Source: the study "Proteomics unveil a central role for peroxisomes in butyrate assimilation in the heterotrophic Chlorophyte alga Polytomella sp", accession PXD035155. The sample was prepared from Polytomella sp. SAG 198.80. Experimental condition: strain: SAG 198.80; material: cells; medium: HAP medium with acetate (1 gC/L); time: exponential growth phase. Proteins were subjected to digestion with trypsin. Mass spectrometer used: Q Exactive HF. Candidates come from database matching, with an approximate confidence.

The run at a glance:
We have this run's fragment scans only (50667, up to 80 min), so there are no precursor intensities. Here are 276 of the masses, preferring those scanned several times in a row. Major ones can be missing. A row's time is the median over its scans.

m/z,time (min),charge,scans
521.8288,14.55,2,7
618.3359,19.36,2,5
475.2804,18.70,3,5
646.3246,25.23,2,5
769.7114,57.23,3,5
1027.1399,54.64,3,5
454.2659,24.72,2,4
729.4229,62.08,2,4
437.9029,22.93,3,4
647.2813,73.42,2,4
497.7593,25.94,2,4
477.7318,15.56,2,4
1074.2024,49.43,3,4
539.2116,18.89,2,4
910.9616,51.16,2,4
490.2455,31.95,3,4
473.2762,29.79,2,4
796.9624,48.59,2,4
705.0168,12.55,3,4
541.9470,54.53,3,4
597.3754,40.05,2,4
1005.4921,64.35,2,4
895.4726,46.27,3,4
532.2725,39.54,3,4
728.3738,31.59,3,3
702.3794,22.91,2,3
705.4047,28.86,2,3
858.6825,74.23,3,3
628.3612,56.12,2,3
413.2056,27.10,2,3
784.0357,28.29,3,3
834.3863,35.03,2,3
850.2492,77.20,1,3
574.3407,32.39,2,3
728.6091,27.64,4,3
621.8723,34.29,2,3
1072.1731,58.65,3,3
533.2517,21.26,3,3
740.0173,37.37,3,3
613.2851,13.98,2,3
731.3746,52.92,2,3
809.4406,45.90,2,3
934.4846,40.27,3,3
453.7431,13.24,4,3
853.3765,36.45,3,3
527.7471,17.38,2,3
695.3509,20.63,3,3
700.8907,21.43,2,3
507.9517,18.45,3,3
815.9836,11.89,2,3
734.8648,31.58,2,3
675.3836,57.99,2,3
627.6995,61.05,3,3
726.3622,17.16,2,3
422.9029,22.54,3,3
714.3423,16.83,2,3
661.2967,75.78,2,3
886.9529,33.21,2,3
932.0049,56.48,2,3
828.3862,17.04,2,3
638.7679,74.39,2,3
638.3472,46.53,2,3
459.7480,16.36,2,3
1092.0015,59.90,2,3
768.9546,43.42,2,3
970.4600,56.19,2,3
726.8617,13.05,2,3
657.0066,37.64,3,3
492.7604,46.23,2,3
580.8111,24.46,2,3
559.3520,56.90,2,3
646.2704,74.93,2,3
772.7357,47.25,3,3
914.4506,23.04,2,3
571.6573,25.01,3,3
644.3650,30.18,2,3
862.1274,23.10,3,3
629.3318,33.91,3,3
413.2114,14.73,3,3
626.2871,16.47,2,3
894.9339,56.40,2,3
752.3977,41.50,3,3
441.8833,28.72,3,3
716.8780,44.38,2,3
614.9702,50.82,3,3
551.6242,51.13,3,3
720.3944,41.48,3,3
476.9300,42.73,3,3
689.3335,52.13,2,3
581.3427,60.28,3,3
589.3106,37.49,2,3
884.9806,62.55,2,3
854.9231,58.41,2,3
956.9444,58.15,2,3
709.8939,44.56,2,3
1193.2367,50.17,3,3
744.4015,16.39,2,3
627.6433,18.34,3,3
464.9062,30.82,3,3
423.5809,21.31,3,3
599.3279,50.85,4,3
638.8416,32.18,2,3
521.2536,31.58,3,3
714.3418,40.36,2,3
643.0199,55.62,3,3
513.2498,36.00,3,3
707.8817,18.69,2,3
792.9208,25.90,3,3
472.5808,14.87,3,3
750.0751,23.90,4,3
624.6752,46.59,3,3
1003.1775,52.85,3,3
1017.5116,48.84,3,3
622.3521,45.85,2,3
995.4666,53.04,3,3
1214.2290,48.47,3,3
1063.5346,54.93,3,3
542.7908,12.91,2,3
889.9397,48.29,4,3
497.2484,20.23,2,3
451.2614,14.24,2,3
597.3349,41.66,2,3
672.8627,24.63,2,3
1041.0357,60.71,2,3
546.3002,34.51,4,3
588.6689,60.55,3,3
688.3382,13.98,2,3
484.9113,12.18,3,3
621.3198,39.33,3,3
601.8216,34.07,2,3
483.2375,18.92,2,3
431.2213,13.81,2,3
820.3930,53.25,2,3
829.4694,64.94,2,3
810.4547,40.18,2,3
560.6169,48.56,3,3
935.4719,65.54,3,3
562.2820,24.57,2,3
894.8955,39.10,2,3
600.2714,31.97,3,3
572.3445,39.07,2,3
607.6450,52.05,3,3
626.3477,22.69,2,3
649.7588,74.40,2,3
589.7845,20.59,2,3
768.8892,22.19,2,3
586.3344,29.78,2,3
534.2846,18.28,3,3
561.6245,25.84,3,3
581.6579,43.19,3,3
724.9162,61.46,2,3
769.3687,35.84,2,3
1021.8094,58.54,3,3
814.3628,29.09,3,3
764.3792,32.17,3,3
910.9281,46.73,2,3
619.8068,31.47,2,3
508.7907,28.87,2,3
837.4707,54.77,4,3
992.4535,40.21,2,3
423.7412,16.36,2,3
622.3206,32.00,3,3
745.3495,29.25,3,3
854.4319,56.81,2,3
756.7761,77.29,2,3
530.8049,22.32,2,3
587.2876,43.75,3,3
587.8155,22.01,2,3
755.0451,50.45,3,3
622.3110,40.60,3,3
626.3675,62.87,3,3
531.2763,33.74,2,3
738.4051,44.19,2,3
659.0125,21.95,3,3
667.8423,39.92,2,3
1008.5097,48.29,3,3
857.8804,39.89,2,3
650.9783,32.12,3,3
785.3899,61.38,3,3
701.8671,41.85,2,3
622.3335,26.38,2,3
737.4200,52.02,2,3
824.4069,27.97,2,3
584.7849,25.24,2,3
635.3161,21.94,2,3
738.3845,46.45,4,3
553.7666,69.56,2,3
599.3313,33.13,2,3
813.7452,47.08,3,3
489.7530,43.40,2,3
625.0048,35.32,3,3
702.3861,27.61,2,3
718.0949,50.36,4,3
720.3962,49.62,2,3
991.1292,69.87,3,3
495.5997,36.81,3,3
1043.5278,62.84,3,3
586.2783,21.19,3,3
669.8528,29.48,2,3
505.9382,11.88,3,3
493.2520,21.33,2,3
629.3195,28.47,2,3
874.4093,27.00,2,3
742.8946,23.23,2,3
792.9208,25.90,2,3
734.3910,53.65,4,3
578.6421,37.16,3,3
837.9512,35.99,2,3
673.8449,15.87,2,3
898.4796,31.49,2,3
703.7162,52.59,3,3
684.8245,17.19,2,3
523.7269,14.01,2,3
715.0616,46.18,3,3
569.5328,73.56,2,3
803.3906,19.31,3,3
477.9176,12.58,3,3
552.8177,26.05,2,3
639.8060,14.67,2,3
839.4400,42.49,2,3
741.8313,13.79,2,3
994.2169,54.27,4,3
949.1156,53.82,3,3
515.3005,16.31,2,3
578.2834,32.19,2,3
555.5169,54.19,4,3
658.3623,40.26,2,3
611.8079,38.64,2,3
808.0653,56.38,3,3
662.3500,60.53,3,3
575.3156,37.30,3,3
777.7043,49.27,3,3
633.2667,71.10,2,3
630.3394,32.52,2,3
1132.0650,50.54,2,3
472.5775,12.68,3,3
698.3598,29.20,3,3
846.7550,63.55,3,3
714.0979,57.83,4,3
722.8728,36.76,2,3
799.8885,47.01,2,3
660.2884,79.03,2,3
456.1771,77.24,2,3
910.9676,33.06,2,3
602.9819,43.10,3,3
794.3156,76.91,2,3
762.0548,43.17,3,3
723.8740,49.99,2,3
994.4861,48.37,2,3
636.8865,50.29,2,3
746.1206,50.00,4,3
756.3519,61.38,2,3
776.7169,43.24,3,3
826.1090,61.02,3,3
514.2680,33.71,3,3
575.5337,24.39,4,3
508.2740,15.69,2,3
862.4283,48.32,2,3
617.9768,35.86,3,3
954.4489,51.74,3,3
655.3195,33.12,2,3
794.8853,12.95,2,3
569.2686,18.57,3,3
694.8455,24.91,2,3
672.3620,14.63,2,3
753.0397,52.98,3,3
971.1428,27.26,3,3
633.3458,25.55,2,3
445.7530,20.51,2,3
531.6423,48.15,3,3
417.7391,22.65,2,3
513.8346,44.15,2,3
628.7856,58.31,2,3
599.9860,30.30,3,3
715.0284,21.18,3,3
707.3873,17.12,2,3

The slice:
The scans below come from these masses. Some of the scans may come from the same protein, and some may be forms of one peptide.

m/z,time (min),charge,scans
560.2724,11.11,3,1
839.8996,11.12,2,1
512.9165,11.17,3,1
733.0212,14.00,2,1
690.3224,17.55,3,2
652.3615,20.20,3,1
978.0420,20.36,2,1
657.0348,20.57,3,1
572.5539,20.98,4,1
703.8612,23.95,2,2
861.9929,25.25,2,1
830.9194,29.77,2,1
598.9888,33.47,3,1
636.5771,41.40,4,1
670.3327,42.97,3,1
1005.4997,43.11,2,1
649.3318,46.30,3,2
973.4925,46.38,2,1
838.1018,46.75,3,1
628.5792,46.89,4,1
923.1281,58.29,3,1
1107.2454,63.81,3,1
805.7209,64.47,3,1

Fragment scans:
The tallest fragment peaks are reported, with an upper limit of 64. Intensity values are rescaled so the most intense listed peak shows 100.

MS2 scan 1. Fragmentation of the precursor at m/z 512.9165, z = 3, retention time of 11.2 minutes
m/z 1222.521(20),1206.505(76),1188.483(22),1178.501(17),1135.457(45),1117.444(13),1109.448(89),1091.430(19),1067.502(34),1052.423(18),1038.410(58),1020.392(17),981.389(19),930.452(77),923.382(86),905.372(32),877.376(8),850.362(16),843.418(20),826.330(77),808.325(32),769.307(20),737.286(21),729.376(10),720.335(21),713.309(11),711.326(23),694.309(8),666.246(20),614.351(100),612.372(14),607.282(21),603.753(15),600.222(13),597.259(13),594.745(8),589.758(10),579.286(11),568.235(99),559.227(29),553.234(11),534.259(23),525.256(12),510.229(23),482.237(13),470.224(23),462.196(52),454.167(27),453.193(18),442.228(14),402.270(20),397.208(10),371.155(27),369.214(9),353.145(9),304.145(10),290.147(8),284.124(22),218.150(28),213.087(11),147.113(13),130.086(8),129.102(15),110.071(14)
Interpretation: PGSEVHSNDPDAIAK
Posterior probability: 99%
Labelled peaks: 110.07 imm(H) | 129.10 y1-H2O | 130.09 y1-NH3 | 147.11 y1 | 213.09 internal DP | 218.15 y2 | 284.12 internal PDA | 304.15 b6++ | 353.15 b4-H2O | 371.16 b4 | 397.21 internal PDAI | 402.27 y4 | 442.23 a5 | 453.19 b9-H2O++ | 454.17 internal HSND | 462.20 b9++ | 470.22 b5 | 525.26 y10-H2O++ | 534.26 y10++ | 559.23 b11-H2O++ | 568.24 b11++ | 579.29 a6 | 594.75 b12-H2O++ | 603.75 b12++ | 607.28 b6 | 614.35 y6 | 694.31 b7 | 720.34 y14++ | 729.38 y7 | 843.42 y8 | 905.37 b9-H2O | 923.38 b9 | 930.45 y9 | 1067.50 y10 | 1117.44 b11-H2O | 1135.46 b11 | 1178.50 a12 | 1188.48 b12-H2O | 1206.51 b12

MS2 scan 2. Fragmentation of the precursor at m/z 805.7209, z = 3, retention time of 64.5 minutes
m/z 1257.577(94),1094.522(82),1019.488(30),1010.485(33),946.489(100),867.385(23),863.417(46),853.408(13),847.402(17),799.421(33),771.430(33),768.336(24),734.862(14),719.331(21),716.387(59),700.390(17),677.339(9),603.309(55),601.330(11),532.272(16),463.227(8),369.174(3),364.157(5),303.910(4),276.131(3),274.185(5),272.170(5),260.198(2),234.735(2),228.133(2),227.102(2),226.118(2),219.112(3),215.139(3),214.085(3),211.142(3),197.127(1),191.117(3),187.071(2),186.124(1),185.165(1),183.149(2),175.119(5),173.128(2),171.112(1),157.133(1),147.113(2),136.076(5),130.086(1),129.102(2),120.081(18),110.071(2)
Interpretation: FAGEPEHVINYFFM(ox)IAEEVR selected as M+1
Posterior probability: 99%
Labelled peaks: 110.07 imm(H) | 120.08 imm(F) | 136.08 imm(Y) | 175.12 y1 | 187.07 internal GE | 191.12 a2 | 219.11 b2 | 227.10 internal EP | 228.13 internal IN | 274.19 y2 | 276.13 b3 | 364.16 internal PEH | 463.23 internal PEHV | 532.27 y4 | 603.31 y5 | 716.39 y6 | 768.34 b7 | 799.42 y7-CH4SO | 863.42 y7 | 867.39 b8 | 946.49 y8-CH4SO | 1010.49 y8 | 1094.52 b10 | 1257.58 b11

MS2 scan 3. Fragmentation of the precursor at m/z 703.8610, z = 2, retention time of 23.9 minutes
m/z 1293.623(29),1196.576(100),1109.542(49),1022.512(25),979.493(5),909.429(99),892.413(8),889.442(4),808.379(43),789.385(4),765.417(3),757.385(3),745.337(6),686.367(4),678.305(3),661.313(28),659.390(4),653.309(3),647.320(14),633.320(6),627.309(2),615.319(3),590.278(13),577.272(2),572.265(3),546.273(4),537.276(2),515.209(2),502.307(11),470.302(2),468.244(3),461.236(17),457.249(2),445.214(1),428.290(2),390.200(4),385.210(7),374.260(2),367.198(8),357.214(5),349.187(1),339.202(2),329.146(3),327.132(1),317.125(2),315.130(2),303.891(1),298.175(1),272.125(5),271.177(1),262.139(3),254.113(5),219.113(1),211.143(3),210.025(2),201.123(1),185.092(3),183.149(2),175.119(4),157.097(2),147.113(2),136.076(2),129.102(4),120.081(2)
Interpretation: IPSSITFAEAQDK
Posterior probability: 99%
Labelled peaks: 120.08 imm(F) | 129.10 y1-H2O | 147.11 y1 | 157.10 internal PS-CO | 183.15 a2 | 185.09 internal PS | 201.12 internal SI | 211.14 b2 | 219.11 internal FA | 254.11 internal PSS-H2O | 262.14 y2 | 272.13 internal PSS | 298.18 b3 | 315.13 internal AQD | 329.15 internal EAQ | 357.21 a4 | 367.20 b4-H2O | 385.21 b4 | 390.20 y3 | 461.24 y4 | 546.27 y10-H2O++ | 572.27 y5-H2O | 590.28 y5 | 633.32 internal PSSITF | 647.32 y12++ | 661.31 y6 | 808.38 y7 | 892.41 y8-NH3 | 909.43 y8 | 1022.51 y9 | 1109.54 y10 | 1196.58 y11 | 1293.62 y12

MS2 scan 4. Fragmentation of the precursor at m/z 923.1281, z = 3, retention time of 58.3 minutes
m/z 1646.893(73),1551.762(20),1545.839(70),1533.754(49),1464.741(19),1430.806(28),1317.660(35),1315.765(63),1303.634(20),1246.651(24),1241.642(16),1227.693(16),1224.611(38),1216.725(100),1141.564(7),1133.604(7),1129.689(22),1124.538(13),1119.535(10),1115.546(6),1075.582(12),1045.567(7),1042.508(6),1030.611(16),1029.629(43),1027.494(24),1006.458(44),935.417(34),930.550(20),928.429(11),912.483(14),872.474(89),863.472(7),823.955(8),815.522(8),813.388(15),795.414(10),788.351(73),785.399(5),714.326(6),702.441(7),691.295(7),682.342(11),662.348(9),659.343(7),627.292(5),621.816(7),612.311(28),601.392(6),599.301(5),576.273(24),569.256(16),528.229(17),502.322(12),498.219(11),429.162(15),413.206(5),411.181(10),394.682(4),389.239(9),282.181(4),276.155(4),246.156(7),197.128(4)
Interpretation: (pyro)-QLGTDALILHSNAFSPIAFPDGSADAR
Posterior probability: 99%
Labelled peaks: 197.13 a2 | 246.16 y2 | 282.18 internal PIA | 394.68 y8++ | 498.22 b5 | 569.26 b6 | 576.27 y6 | 659.34 b13++ | 682.34 b7 | 691.30 y7 | 788.35 y8 | 795.41 b8 | 935.42 y9 | 1006.46 y10 | 1045.57 b10 | 1119.54 y11 | 1246.65 b12 | 1303.63 y13 | 1317.66 b13 | 1464.74 b14 | 1533.75 b15-H2O | 1551.76 b15

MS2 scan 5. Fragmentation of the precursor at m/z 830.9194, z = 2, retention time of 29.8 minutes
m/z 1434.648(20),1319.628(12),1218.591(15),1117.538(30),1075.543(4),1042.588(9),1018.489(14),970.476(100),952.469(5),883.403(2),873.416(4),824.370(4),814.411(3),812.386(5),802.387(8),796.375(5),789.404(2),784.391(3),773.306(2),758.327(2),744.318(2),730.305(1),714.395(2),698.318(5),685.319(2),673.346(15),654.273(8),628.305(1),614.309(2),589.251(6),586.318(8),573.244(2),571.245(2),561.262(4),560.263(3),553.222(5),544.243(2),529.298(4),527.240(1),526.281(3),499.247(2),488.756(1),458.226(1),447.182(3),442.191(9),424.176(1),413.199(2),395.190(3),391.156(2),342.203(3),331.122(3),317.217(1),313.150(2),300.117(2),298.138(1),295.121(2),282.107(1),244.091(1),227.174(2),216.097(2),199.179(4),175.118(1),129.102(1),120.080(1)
Interpretation: IIDTTFPAESGPDGLK
Posterior probability: 99%
Labelled peaks: 120.08 imm(F) | 129.10 y1-H2O | 199.18 a2 | 227.17 b2 | 298.14 internal PAE | 317.22 y3 | 342.20 b3 | 442.19 internal PAESG | 526.28 b5-H2O | 529.30 y5 | 586.32 y6 | 673.35 y7 | 784.39 y8-H2O | 802.39 y8 | 873.42 y9 | 952.47 y10-H2O | 970.48 y10 | 1075.54 b10 | 1117.54 y11 | 1218.59 y12 | 1319.63 y13 | 1434.65 y14

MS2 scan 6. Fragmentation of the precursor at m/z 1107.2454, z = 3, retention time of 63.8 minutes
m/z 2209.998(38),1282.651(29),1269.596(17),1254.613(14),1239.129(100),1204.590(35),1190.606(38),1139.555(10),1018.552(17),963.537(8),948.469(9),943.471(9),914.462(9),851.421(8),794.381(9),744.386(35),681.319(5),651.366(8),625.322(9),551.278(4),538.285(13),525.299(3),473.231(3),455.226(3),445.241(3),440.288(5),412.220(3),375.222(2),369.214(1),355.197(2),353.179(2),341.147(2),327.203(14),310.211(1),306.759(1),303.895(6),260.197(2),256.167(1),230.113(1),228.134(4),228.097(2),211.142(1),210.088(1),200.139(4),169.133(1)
Interpretation: GSTAGVGLISPPPHHDIYSIEDLAQLIYDLK
Posterior probability: 90%
Labelled peaks: 228.10 b3-H2O | 228.13 internal AGV | 230.11 internal TAG | 260.20 y2 | 327.20 internal GVGL | 375.22 y3 | 445.24 a6 | 455.23 b6-H2O | 473.23 b6 | 538.29 y4 | 625.32 b8-H2O | 651.37 y5 | 963.54 y8 | 1190.61 y20++ | 1239.13 y21++ | 1282.65 y22++

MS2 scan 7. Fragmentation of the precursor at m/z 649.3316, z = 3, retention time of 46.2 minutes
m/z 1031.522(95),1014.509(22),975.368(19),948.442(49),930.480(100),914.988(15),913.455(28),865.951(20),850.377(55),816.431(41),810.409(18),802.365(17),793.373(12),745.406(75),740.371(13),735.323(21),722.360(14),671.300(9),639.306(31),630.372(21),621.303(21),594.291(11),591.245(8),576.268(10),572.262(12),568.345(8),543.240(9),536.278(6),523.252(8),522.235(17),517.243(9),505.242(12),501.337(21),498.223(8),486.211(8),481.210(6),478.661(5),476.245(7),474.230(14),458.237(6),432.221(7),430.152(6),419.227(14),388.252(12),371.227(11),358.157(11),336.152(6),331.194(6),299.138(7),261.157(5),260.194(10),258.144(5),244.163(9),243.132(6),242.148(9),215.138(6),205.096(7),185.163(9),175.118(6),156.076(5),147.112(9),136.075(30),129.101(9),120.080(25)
Interpretation: FGVTAYYLTNADELQIK
Posterior probability: 99%
Labelled peaks: 120.08 imm(F) | 129.10 y1-H2O | 136.08 imm(Y) | 147.11 y1 | 205.10 b2 | 215.14 internal LT | 242.15 internal LQ | 243.13 internal EL | 258.14 internal GVT | 260.19 y2 | 336.15 internal TAY | 358.16 internal DEL | 371.23 y3-NH3 | 388.25 y3 | 430.15 internal NADE | 458.24 b5-H2O | 476.25 b5 | 486.21 internal DELQ | 501.34 y4 | 621.30 b6-H2O | 630.37 y5 | 639.31 b6 | 745.41 y6 | 802.37 b7 | 816.43 y7 | 913.46 y8-NH3 | 930.48 y8 | 1014.51 y9-NH3 | 1031.52 y9

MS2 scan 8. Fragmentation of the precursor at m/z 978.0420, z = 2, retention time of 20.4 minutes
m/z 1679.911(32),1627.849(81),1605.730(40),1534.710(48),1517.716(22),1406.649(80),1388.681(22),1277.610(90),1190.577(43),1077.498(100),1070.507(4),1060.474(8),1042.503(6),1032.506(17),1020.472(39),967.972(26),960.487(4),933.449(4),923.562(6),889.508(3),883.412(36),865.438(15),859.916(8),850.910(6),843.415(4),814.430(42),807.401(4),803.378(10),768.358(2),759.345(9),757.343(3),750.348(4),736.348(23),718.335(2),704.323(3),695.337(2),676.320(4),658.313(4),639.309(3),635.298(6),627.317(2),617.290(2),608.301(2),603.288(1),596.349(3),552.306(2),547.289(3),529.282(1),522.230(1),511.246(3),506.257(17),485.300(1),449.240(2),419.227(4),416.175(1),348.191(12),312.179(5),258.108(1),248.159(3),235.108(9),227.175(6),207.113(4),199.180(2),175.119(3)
Interpretation: LLTPAASLRPGAAQTC(cam)VTK
Posterior probability: 90%
Labelled peaks: 199.18 a2 | 227.18 b2 | 248.16 y2 | 608.30 y5 | 807.40 y7 | 814.43 y16++ | 923.56 b9 | 1032.51 y10 | 1627.85 y16

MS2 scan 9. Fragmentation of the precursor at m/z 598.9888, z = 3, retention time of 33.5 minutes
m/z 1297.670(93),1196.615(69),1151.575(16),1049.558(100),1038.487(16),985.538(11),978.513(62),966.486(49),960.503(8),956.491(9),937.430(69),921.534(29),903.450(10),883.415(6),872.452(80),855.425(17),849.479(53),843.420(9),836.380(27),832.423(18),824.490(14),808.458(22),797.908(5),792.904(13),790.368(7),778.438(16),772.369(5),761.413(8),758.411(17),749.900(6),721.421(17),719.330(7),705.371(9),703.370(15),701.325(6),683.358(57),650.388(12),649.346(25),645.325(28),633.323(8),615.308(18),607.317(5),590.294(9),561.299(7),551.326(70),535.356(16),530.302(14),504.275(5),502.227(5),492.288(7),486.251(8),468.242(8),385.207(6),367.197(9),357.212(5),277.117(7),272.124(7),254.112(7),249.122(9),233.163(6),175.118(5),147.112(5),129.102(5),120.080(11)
Compared with scan 3, the neutral mass is about 388.24 Da heavier. Recurring here: that scan's b4 and y1. Shifted by that mass: scan 3's y2 to 650.39 (y5 here), y3 to 778.44 (y6 here), y4 to 849.48 (y7 here), y5 to 978.51 (y8 here), y6 to 1049.56 (y9 here).
Interpretation: IPSSITFAEAQDKFIK
Posterior probability: 99%
Labelled peaks: 120.08 imm(F) | 129.10 y1-H2O | 147.11 y1 | 249.12 internal TF | 254.11 internal PSS-H2O | 272.12 internal PSS | 357.21 a4 | 367.20 b4-H2O | 385.21 b4 | 486.25 internal PSSIT | 504.28 internal DKFI | 535.36 y4 | 561.30 y15+++ | 590.29 y10-NH3++ | 633.32 internal PSSITF | 649.35 y11++ | 650.39 y5 | 761.41 y6-NH3 | 778.44 y6 | 792.90 y14++ | 832.42 y15-H2O++ | 849.48 y7 | 960.50 y8-H2O | 978.51 y8 | 1049.56 y9 | 1196.62 y10 | 1297.67 y11

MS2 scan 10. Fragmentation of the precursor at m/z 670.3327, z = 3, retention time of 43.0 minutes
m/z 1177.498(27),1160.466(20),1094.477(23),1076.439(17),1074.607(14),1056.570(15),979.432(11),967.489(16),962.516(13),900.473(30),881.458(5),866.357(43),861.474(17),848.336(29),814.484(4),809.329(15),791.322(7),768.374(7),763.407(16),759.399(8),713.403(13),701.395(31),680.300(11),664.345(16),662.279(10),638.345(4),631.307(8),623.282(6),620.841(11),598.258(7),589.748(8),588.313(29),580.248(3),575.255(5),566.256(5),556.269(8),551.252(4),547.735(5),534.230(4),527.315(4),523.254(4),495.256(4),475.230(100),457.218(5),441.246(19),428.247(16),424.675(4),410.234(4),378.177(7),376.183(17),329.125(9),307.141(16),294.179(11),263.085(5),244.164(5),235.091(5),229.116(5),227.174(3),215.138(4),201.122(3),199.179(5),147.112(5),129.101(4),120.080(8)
Interpretation: QDHGLEEGLDTLLIPAC(cam)K
Posterior probability: 99%
Labelled peaks: 129.10 y1-H2O | 147.11 y1 | 199.18 internal LL-CO | 201.12 internal LD-CO | 215.14 internal TL | 227.17 internal LL | 229.12 internal LD | 307.14 y2 | 329.13 internal PAC(cam) | 378.18 y3 | 424.68 b8-H2O++ | 457.22 y4-H2O | 475.23 y4 | 523.25 a5 | 534.23 b5-NH3 | 547.74 b10++ | 551.25 b5 | 588.31 y5 | 589.75 b11-NH3++ | 598.26 b11++ | 662.28 b6-H2O | 680.30 b6 | 701.40 y6 | 791.32 b7-H2O | 809.33 b7 | 814.48 y7 | 848.34 b8-H2O | 866.36 b8 | 979.43 b9 | 1094.48 b10 | 1177.50 b11-H2O

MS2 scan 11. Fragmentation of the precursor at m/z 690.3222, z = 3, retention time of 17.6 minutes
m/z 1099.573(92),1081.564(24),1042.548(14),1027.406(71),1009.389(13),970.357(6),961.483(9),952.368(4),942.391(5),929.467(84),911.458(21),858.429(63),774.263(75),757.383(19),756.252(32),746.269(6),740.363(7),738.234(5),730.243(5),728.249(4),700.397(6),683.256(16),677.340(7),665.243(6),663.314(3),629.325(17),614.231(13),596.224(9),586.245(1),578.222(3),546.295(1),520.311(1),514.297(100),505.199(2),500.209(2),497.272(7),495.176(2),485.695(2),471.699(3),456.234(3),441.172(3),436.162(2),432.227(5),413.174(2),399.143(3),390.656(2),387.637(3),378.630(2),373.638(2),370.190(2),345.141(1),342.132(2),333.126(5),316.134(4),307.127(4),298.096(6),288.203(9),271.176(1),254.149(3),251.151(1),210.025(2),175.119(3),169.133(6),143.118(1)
Interpretation: C(cam)HTNTC(cam)PVGIATQDPELR
Posterior probability: 99%
Labelled peaks: 175.12 y1 | 254.15 internal PVG | 271.18 y2-NH3 | 288.20 y2 | 298.10 b2 | 345.14 internal TQD | 370.19 y6-H2O++ | 378.63 b6-H2O++ | 387.64 b6++ | 399.14 b3 | 436.16 b7++ | 456.23 y8-H2O++ | 485.70 b8++ | 495.18 b4-H2O | 497.27 y4-NH3 | 505.20 b9-H2O++ | 514.30 y4 | 596.22 b5-H2O | 614.23 b5 | 629.33 y5 | 746.27 a6 | 756.25 b6-H2O | 757.38 y6 | 774.26 b6 | 858.43 y7 | 911.46 y8-H2O | 929.47 y8 | 952.37 b8-H2O | 1009.39 b9-H2O | 1027.41 b9 | 1042.55 y9 | 1081.56 y10-H2O | 1099.57 y10

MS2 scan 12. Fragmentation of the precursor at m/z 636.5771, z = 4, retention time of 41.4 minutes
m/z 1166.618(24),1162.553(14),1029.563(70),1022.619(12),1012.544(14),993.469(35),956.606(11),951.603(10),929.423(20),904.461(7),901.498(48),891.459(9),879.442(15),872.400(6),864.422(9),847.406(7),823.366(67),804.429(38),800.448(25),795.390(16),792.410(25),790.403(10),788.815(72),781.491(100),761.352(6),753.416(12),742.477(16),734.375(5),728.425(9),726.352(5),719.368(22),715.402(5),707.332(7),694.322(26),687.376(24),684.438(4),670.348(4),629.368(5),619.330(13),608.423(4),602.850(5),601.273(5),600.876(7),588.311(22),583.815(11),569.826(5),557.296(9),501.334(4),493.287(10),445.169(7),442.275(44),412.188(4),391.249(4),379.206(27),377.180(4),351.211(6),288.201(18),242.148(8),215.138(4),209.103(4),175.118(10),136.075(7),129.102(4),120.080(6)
Interpretation: HAGLPW(diox)ELGLAEAHQTLVANDLR
Posterior probability: 85%
Labelled peaks: 175.12 y1 | 209.10 b2 | 215.14 internal TL | 242.15 internal AGL | 288.20 y2 | 351.21 a4 | 379.21 b4 | 412.19 b7++ | 445.17 internal PW(diox)E | 583.82 y10++ | 588.31 y5 | 619.33 y11++ | 670.35 y6-NH3 | 687.38 y6 | 694.32 b6 | 719.37 y13++ | 790.40 b22+++ | 800.45 y7 | 804.43 y15++ | 823.37 b7 | 901.50 y8 | 993.47 b9 | 1012.54 y9-NH3 | 1029.56 y9 | 1166.62 y10

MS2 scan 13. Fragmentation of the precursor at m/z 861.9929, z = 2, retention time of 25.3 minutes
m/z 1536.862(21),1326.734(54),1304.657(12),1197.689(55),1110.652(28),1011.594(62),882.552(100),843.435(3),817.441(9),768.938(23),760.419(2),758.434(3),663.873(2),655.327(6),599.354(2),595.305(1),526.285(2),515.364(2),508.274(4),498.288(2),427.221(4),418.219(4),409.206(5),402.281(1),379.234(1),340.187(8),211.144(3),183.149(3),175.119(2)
Interpretation: SVPLESVEPAQAIVKR
Posterior probability: 99%
Labelled peaks: 175.12 y1 | 183.15 internal PL-CO | 211.14 internal PL | 340.19 internal PLE | 379.23 b4-H2O | 402.28 y3 | 427.22 internal PLES | 498.29 a5 | 508.27 b5-H2O | 515.36 y4 | 526.29 b5 | 595.31 b6-H2O | 599.35 y11++ | 655.33 internal PLESVE | 663.87 y12++ | 760.42 y14-NH3++ | 768.94 y14++ | 882.55 y8 | 1011.59 y9 | 1110.65 y10 | 1197.69 y11 | 1304.66 b13-NH3 | 1326.73 y12 | 1536.86 y14

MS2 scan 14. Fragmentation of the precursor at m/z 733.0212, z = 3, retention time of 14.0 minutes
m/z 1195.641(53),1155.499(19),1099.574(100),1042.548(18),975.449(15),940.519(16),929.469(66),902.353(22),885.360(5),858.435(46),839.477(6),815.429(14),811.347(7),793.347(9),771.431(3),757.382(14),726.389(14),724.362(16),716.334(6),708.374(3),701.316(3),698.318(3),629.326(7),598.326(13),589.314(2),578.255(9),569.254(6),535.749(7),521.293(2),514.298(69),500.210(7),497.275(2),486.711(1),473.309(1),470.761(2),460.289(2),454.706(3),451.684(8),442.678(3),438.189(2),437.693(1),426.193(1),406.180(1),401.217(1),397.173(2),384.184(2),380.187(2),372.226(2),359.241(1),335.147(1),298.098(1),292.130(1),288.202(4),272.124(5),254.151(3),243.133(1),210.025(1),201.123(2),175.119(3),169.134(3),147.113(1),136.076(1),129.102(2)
Against scan 11, the neutral mass is about 128.10 Da heavier. Shared peaks include that scan's y2, y4, y5, y6, y7, y8, y9 and y10. Moved by the same mass, divided by the ion's charge: scan 11's b2 to 426.19 (b3 here), b6 to 902.35 (b7 here), b6++ to 451.68 (b7++ here), b7++ to 500.21 (b8++ here), b9 to 1155.50 (b10 here).
Interpretation: KC(cam)HTNTC(cam)PVGIATQDPELR
Posterior probability: 99%
Labelled peaks: 175.12 y1 | 243.13 internal EL | 254.15 internal PVG | 288.20 y2 | 298.10 internal C(cam)H | 426.19 b3 | 442.68 b7-H2O++ | 451.68 b7++ | 497.28 y4-NH3 | 500.21 b8++ | 514.30 y4 | 569.25 b10-H2O++ | 578.26 b10++ | 629.33 y5 | 757.38 y6 | 858.44 y7 | 902.35 b7 | 929.47 y8 | 1042.55 y9 | 1099.57 y10 | 1155.50 b10

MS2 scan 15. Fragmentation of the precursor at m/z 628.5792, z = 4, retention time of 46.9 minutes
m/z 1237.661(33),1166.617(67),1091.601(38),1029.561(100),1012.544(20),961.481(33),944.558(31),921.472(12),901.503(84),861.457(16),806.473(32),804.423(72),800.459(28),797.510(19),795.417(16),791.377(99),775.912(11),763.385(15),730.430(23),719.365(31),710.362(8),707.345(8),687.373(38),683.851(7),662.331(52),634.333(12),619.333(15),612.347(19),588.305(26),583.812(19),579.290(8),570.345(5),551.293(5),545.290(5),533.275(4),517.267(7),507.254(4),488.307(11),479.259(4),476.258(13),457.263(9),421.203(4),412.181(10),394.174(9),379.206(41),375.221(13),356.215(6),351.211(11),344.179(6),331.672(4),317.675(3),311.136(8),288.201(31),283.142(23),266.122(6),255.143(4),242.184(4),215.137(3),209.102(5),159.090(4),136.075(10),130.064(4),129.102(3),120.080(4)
Relative to scan 12, the neutral mass is about 31.99 Da lighter. The peaks in common include that scan's y7, y8, y9, y10, y10++, y11++, y13++ and y15++. Moved by the same mass: that scan's b6 to 662.33, b7 to 791.38, b9 to 961.48.
Interpretation: HAGLPWELGLAEAHQTLVANDLR
Posterior probability: 99%
Labelled peaks: 159.09 imm(W) | 209.10 b2 | 215.14 internal TL | 266.12 b3 | 288.20 y2 | 331.67 b6++ | 351.21 a4 | 379.21 b4 | 476.26 b5 | 517.27 y4 | 583.81 y10++ | 588.31 y5 | 619.33 y11++ | 662.33 b6 | 683.85 y12++ | 687.37 y6 | 710.36 y13-H2O++ | 719.37 y13++ | 763.39 a7 | 775.91 y14++ | 791.38 b7 | 795.42 y15-H2O++ | 800.46 y7 | 804.42 y15++ | 901.50 y8 | 961.48 b9 | 1029.56 y9 | 1166.62 y10 | 1237.66 y11

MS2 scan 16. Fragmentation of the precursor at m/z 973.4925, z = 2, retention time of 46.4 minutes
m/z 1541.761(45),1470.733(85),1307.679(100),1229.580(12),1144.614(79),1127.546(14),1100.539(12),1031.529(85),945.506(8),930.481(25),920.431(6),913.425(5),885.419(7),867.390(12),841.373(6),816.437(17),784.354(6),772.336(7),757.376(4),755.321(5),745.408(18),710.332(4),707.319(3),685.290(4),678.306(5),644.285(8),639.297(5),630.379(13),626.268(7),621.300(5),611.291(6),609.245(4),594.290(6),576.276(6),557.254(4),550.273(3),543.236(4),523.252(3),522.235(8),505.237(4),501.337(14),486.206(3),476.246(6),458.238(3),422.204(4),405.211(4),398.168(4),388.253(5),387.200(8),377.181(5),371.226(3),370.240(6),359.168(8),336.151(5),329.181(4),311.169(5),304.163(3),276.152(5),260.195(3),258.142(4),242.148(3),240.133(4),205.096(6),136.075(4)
The same neutral mass as scan 7, in a different charge state and at about the same time. Shared peaks include scan 7's y2, y3, y4, y5, y6, y7, y8 and y9.
Interpretation: FGVTAYYLTNADELQIK
Posterior probability: 99%
Labelled peaks: 136.08 imm(Y) | 205.10 b2 | 240.13 internal GVT-H2O | 242.15 internal LQ | 258.14 internal GVT | 260.20 y2 | 304.16 b3 | 311.17 internal LTN-H2O | 329.18 internal LTN | 336.15 internal TAY | 370.24 y3-H2O | 371.23 y3-NH3 | 387.20 b4-H2O | 388.25 y3 | 398.17 internal AYY | 405.21 b4 | 458.24 b5-H2O | 476.25 b5 | 501.34 y4 | 621.30 b6-H2O | 630.38 y5 | 745.41 y6 | 784.35 b7-H2O | 816.44 y7 | 930.48 y8 | 1031.53 y9 | 1144.61 y10 | 1307.68 y11 | 1470.73 y12 | 1541.76 y13

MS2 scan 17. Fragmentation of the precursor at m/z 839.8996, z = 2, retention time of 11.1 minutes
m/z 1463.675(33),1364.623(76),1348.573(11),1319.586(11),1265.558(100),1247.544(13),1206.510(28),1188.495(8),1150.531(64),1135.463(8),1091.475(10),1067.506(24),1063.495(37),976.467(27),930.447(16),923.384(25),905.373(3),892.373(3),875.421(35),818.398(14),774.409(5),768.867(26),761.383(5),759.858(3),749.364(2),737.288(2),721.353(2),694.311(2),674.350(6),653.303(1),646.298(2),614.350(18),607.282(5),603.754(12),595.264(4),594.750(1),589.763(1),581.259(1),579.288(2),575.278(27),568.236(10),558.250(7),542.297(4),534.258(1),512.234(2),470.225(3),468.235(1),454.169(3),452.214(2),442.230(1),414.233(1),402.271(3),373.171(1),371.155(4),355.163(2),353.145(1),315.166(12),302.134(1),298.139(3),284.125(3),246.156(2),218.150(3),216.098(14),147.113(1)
Relative to scan 1, this peptide measures about 142.06 Da heavier. Recurring here: scan 1's y1, y2, y4, y6, y9, y10 and y10++. Moved by the same mass: that scan's b12 to 1348.57 (b14 here).
Interpretation: AAPGSEVHSNDPDAIAK
Posterior probability: 99%
Labelled peaks: 147.11 y1 | 218.15 y2 | 284.13 internal PDA | 371.16 internal PGSE | 373.17 internal GSEV | 402.27 y4 | 454.17 internal HSND | 470.23 internal PGSEV | 534.26 y10++ | 575.28 y11-NH3++ | 607.28 internal PGSEVH | 614.35 y6 | 759.86 y15-H2O++ | 768.87 y15++ | 930.45 y9 | 1067.51 y10 | 1348.57 b14

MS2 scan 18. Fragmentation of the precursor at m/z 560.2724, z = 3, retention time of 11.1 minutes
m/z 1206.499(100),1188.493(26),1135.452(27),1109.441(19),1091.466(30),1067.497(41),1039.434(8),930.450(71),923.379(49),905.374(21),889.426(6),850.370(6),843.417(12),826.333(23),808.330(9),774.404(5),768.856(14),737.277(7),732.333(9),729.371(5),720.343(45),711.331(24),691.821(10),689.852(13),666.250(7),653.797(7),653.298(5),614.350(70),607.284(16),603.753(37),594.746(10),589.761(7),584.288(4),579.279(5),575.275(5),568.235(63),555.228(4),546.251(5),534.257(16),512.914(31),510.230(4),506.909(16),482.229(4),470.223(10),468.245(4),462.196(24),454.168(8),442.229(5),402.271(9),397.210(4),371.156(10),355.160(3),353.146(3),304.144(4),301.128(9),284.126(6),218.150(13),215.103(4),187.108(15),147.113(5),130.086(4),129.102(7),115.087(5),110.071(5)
The same neutral mass as scan 17, in a different charge state and at about the same time. Recurring here: that scan's y1, y2, y4, y6, y9, y10, y10++ and y15++.
Interpretation: AAPGSEVHSNDPDAIAK
Posterior probability: 99%
Labelled peaks: 110.07 imm(H) | 115.09 a2 | 129.10 y1-H2O | 130.09 y1-NH3 | 147.11 y1 | 218.15 y2 | 371.16 internal PGSE | 397.21 internal PDAI | 402.27 y4 | 454.17 internal HSND | 468.25 internal PDAIA | 470.22 internal PGSEV | 512.91 y15+++ | 534.26 y10++ | 575.28 y11-NH3++ | 607.28 internal PGSEVH | 614.35 y6 | 691.82 y13++ | 711.33 y14-H2O++ | 720.34 y14++ | 729.37 y7 | 768.86 y15++ | 843.42 y8 | 930.45 y9 | 1067.50 y10

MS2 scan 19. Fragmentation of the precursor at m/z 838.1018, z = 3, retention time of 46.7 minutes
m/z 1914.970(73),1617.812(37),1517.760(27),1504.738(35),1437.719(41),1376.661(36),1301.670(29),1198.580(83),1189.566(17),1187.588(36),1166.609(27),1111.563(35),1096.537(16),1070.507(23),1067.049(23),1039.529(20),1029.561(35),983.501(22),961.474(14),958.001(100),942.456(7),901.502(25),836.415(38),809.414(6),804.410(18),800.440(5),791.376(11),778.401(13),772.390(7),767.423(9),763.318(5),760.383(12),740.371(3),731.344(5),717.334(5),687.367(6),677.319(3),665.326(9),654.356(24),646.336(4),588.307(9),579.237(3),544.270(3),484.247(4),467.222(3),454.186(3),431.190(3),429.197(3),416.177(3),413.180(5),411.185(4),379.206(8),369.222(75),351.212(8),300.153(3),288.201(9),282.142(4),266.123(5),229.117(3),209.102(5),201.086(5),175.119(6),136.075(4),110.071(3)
Interpretation: HAGLPWELGLAEAHQTLVANDLR selected as M+1
Posterior probability: 99%
Labelled peaks: 110.07 imm(H) | 175.12 y1 | 209.10 b2 | 266.12 b3 | 282.14 internal ELG-H2O | 288.20 y2 | 300.15 internal ELG | 351.21 a4 | 379.21 b4 | 413.18 internal PWE | 588.31 y5 | 687.37 y6 | 791.38 b7 | 804.41 y15++ | 901.50 y8 | 961.47 b9 | 1029.56 y9 | 1067.05 y19++ | 1166.61 y10 | 1437.72 y13

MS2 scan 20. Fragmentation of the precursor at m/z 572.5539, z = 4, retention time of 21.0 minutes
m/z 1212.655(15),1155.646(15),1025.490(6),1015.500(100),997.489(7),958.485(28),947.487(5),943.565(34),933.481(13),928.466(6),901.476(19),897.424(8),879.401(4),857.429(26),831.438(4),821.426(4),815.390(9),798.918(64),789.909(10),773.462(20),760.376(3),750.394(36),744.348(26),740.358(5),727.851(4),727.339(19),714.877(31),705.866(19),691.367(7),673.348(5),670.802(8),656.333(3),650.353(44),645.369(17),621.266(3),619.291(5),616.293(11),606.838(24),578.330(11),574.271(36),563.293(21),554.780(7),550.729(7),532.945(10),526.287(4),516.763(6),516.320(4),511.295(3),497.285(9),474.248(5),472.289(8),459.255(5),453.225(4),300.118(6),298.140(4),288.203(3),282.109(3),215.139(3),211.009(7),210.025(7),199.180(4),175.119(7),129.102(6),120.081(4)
Compared with scan 5, this peptide measures about 626.36 Da heavier. Shifted by that mass: that scan's y3 to 943.57 (y8 here), y5 to 1155.65 (y10 here), y6 to 1212.66 (y11 here).
Interpretation: IIDTTFPAESGPDGLKENVKR
Posterior probability: 99%
Labelled peaks: 120.08 imm(F) | 175.12 y1 | 199.18 a2 | 298.14 internal PAE | 472.29 y8++ | 516.32 y4 | 526.29 b5-H2O | 532.95 y15+++ | 578.33 y10++ | 606.84 y11++ | 645.37 y5 | 650.35 y12++ | 673.35 b6-H2O | 691.37 b6 | 705.87 y13-H2O++ | 714.88 y13++ | 750.39 y14++ | 773.46 y6 | 789.91 y15-H2O++ | 798.92 y15++ | 943.57 y8 | 1155.65 y10 | 1212.66 y11

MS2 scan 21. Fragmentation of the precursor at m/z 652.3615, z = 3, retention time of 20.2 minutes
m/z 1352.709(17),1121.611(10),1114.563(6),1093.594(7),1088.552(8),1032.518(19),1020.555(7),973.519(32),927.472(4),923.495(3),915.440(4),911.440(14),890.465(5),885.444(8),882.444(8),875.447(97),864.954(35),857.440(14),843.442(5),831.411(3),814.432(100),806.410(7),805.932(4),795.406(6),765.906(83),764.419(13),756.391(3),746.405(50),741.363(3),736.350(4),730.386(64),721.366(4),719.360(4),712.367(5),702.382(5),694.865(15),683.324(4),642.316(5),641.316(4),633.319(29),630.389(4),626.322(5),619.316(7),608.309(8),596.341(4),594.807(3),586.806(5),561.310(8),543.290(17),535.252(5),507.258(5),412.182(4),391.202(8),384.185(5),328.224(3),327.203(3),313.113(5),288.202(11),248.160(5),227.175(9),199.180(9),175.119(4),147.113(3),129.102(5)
The same neutral mass as scan 8, in a different charge state and at about the same time. Shared peaks include scan 8's b2, y2, y5, y10 and y16++.
Interpretation: LLTPAASLRPGAAQTC(cam)VTK
Posterior probability: 99%
Labelled peaks: 129.10 y1-H2O | 147.11 y1 | 199.18 a2 | 227.18 b2 | 248.16 y2 | 328.22 b3 | 507.26 y4 | 543.29 y16+++ | 594.81 y11++ | 608.31 y5 | 694.87 y13++ | 730.39 y14++ | 765.91 y15++ | 814.43 y16++ | 864.95 y17++ | 1032.52 y10

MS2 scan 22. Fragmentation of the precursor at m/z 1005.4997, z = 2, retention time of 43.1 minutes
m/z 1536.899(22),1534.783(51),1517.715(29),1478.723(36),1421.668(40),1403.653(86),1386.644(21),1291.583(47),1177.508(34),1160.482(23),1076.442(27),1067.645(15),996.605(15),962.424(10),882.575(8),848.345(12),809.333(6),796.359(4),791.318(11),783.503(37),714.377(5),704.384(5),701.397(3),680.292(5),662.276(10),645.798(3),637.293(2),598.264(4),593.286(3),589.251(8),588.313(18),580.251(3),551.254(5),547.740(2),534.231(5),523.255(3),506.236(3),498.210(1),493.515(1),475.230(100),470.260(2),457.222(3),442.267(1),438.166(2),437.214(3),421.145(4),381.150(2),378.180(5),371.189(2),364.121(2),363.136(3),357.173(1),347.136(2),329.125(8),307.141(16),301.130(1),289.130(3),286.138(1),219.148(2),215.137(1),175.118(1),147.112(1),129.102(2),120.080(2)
Interpretation: QDHGLEEGLDTLLIPAC(cam)K selected as M+1
Posterior probability: 99%
Labelled peaks: 129.10 y1-H2O | 147.11 y1 | 215.14 internal TL | 286.14 internal GLD | 289.13 y2-H2O | 307.14 y2 | 329.13 internal PAC(cam) | 363.14 b3-H2O | 364.12 b3-NH3 | 378.18 y3 | 381.15 b3 | 421.15 b4-NH3 | 437.21 internal HGLE | 438.17 b4 | 457.22 y4-H2O | 475.23 y4 | 523.26 a5 | 534.23 b5-NH3 | 547.74 b10++ | 551.25 b5 | 588.31 y5 | 589.25 b11-H2O++ | 598.26 b11++ | 645.80 b12-H2O++ | 662.28 b6-H2O | 680.29 b6 | 701.40 y6 | 791.32 b7-H2O | 809.33 b7 | 848.35 b8-H2O | 962.42 b9-NH3 | 1076.44 b10-H2O | 1177.51 b11-H2O | 1291.58 b12-NH3 | 1403.65 b13-H2O | 1421.67 b13 | 1517.72 b14-NH3 | 1534.78 b14

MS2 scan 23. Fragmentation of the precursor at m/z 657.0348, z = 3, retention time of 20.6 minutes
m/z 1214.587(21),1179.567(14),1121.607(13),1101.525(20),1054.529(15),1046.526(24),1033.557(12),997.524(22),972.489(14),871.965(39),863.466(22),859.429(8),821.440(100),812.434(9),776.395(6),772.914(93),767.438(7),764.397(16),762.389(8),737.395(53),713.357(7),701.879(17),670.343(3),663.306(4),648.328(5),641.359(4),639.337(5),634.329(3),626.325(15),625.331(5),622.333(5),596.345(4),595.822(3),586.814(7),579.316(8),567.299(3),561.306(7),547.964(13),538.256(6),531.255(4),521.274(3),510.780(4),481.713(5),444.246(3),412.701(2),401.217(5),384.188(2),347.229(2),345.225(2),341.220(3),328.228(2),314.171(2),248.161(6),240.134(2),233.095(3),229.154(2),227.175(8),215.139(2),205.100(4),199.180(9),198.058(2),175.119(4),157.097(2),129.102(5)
Relative to scan 8, this peptide measures about 14.01 Da heavier. Recurring here: that scan's b2 and y2. Shifted by that mass, divided by the ion's charge: that scan's y10 to 1046.53, y16++ to 821.44.
Interpretation: LLTPAASLRPGAAQTC(pam)VTK
Posterior probability: 90%
Labelled peaks: 129.10 y1-H2O | 199.18 a2 | 215.14 internal LT | 227.18 b2 | 240.13 internal PAA | 248.16 y2 | 347.23 y3 | 521.27 y4 | 547.96 y16+++ | 701.88 y13++ | 737.40 y14++ | 764.40 y15-NH3++ | 772.91 y15++ | 812.43 y16-H2O++ | 821.44 y16++ | 871.97 y17++ | 1046.53 y10

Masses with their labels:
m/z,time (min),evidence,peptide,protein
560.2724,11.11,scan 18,AAPGSEVHSNDPDAIAK,Glutamine amidotransferase type-2 domain-containing protein (A0A7S0VRE8)
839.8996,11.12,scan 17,AAPGSEVHSNDPDAIAK,Glutamine amidotransferase type-2 domain-containing protein (A0A7S0VRE8)
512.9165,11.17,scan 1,PGSEVHSNDPDAIAK,Glutamine amidotransferase type-2 domain-containing protein (A0A7S0VRE8)
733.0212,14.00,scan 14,KC(cam)HTNTC(cam)PVGIATQDPELR,Glutamine amidotransferase type-2 domain-containing protein (A0A7S0VRE8)
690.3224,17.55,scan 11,C(cam)HTNTC(cam)PVGIATQDPELR,Glutamine amidotransferase type-2 domain-containing protein (A0A7S0VRE8)
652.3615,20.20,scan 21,LLTPAASLRPGAAQTC(cam)VTK,Glutamine amidotransferase type-2 domain-containing protein (A0A7S0VRE8)
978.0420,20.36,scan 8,LLTPAASLRPGAAQTC(cam)VTK,Glutamine amidotransferase type-2 domain-containing protein (A0A7S0VRE8)
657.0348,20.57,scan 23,LLTPAASLRPGAAQTC(pam)VTK,Glutamine amidotransferase type-2 domain-containing protein (A0A7S0VRE8)
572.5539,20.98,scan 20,IIDTTFPAESGPDGLKENVKR,Glutamine amidotransferase type-2 domain-containing protein (A0A7S0VRE8)
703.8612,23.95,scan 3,IPSSITFAEAQDK,Glutamine amidotransferase type-2 domain-containing protein (A0A7S0VRE8)
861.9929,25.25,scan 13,SVPLESVEPAQAIVKR,Glutamine amidotransferase type-2 domain-containing protein (A0A7S0VRE8)
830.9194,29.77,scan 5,IIDTTFPAESGPDGLK,Glutamine amidotransferase type-2 domain-containing protein (A0A7S0VRE8)
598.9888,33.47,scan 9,IPSSITFAEAQDKFIK,Glutamine amidotransferase type-2 domain-containing protein (A0A7S0VRE8)
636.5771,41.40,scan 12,HAGLPW(diox)ELGLAEAHQTLVANDLR,Glutamine amidotransferase type-2 domain-containing protein (A0A7S0VRE8)
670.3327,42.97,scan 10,QDHGLEEGLDTLLIPAC(cam)K,Glutamine amidotransferase type-2 domain-containing protein (A0A7S0VRE8)
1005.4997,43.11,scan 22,QDHGLEEGLDTLLIPAC(cam)K selected as M+1,Glutamine amidotransferase type-2 domain-containing protein (A0A7S0VRE8)
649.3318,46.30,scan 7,FGVTAYYLTNADELQIK,Glutamine amidotransferase type-2 domain-containing protein (A0A7S0VRE8)
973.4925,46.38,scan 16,FGVTAYYLTNADELQIK,Glutamine amidotransferase type-2 domain-containing protein (A0A7S0VRE8)
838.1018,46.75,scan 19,HAGLPWELGLAEAHQTLVANDLR selected as M+1,Glutamine amidotransferase type-2 domain-containing protein (A0A7S0VRE8)
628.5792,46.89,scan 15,HAGLPWELGLAEAHQTLVANDLR,Glutamine amidotransferase type-2 domain-containing protein (A0A7S0VRE8)
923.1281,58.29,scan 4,(pyro)-QLGTDALILHSNAFSPIAFPDGSADAR,Glutamine amidotransferase type-2 domain-containing protein (A0A7S0VRE8)
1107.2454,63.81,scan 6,GSTAGVGLISPPPHHDIYSIEDLAQLIYDLK,Glutamine amidotransferase type-2 domain-containing protein (A0A7S0VRE8)
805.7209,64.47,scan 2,FAGEPEHVINYFFM(ox)IAEEVR selected as M+1,Glutamine amidotransferase type-2 domain-containing protein (A0A7S0VRE8)

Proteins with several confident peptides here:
- Scans 1, 2, 3, 4, 5, 6, 7, 8, 9, 10, 11, 12, 13, 14, 15, 16, 17, 18, 19, 20, 21, 22 and 23: 16 peptides of Glutamine amidotransferase type-2 domain-containing protein (PPAR00522_LOCUS19650, A0A7S0VRE8, Polytomella parva). These scans cover residues 691-711, 807-822, 877-903, 915-931, 972-987, 1052-1068, 1095-1125, 1177-1199, 1244-1262, 1265-1284 and 1326-1362 of its 1701 residues.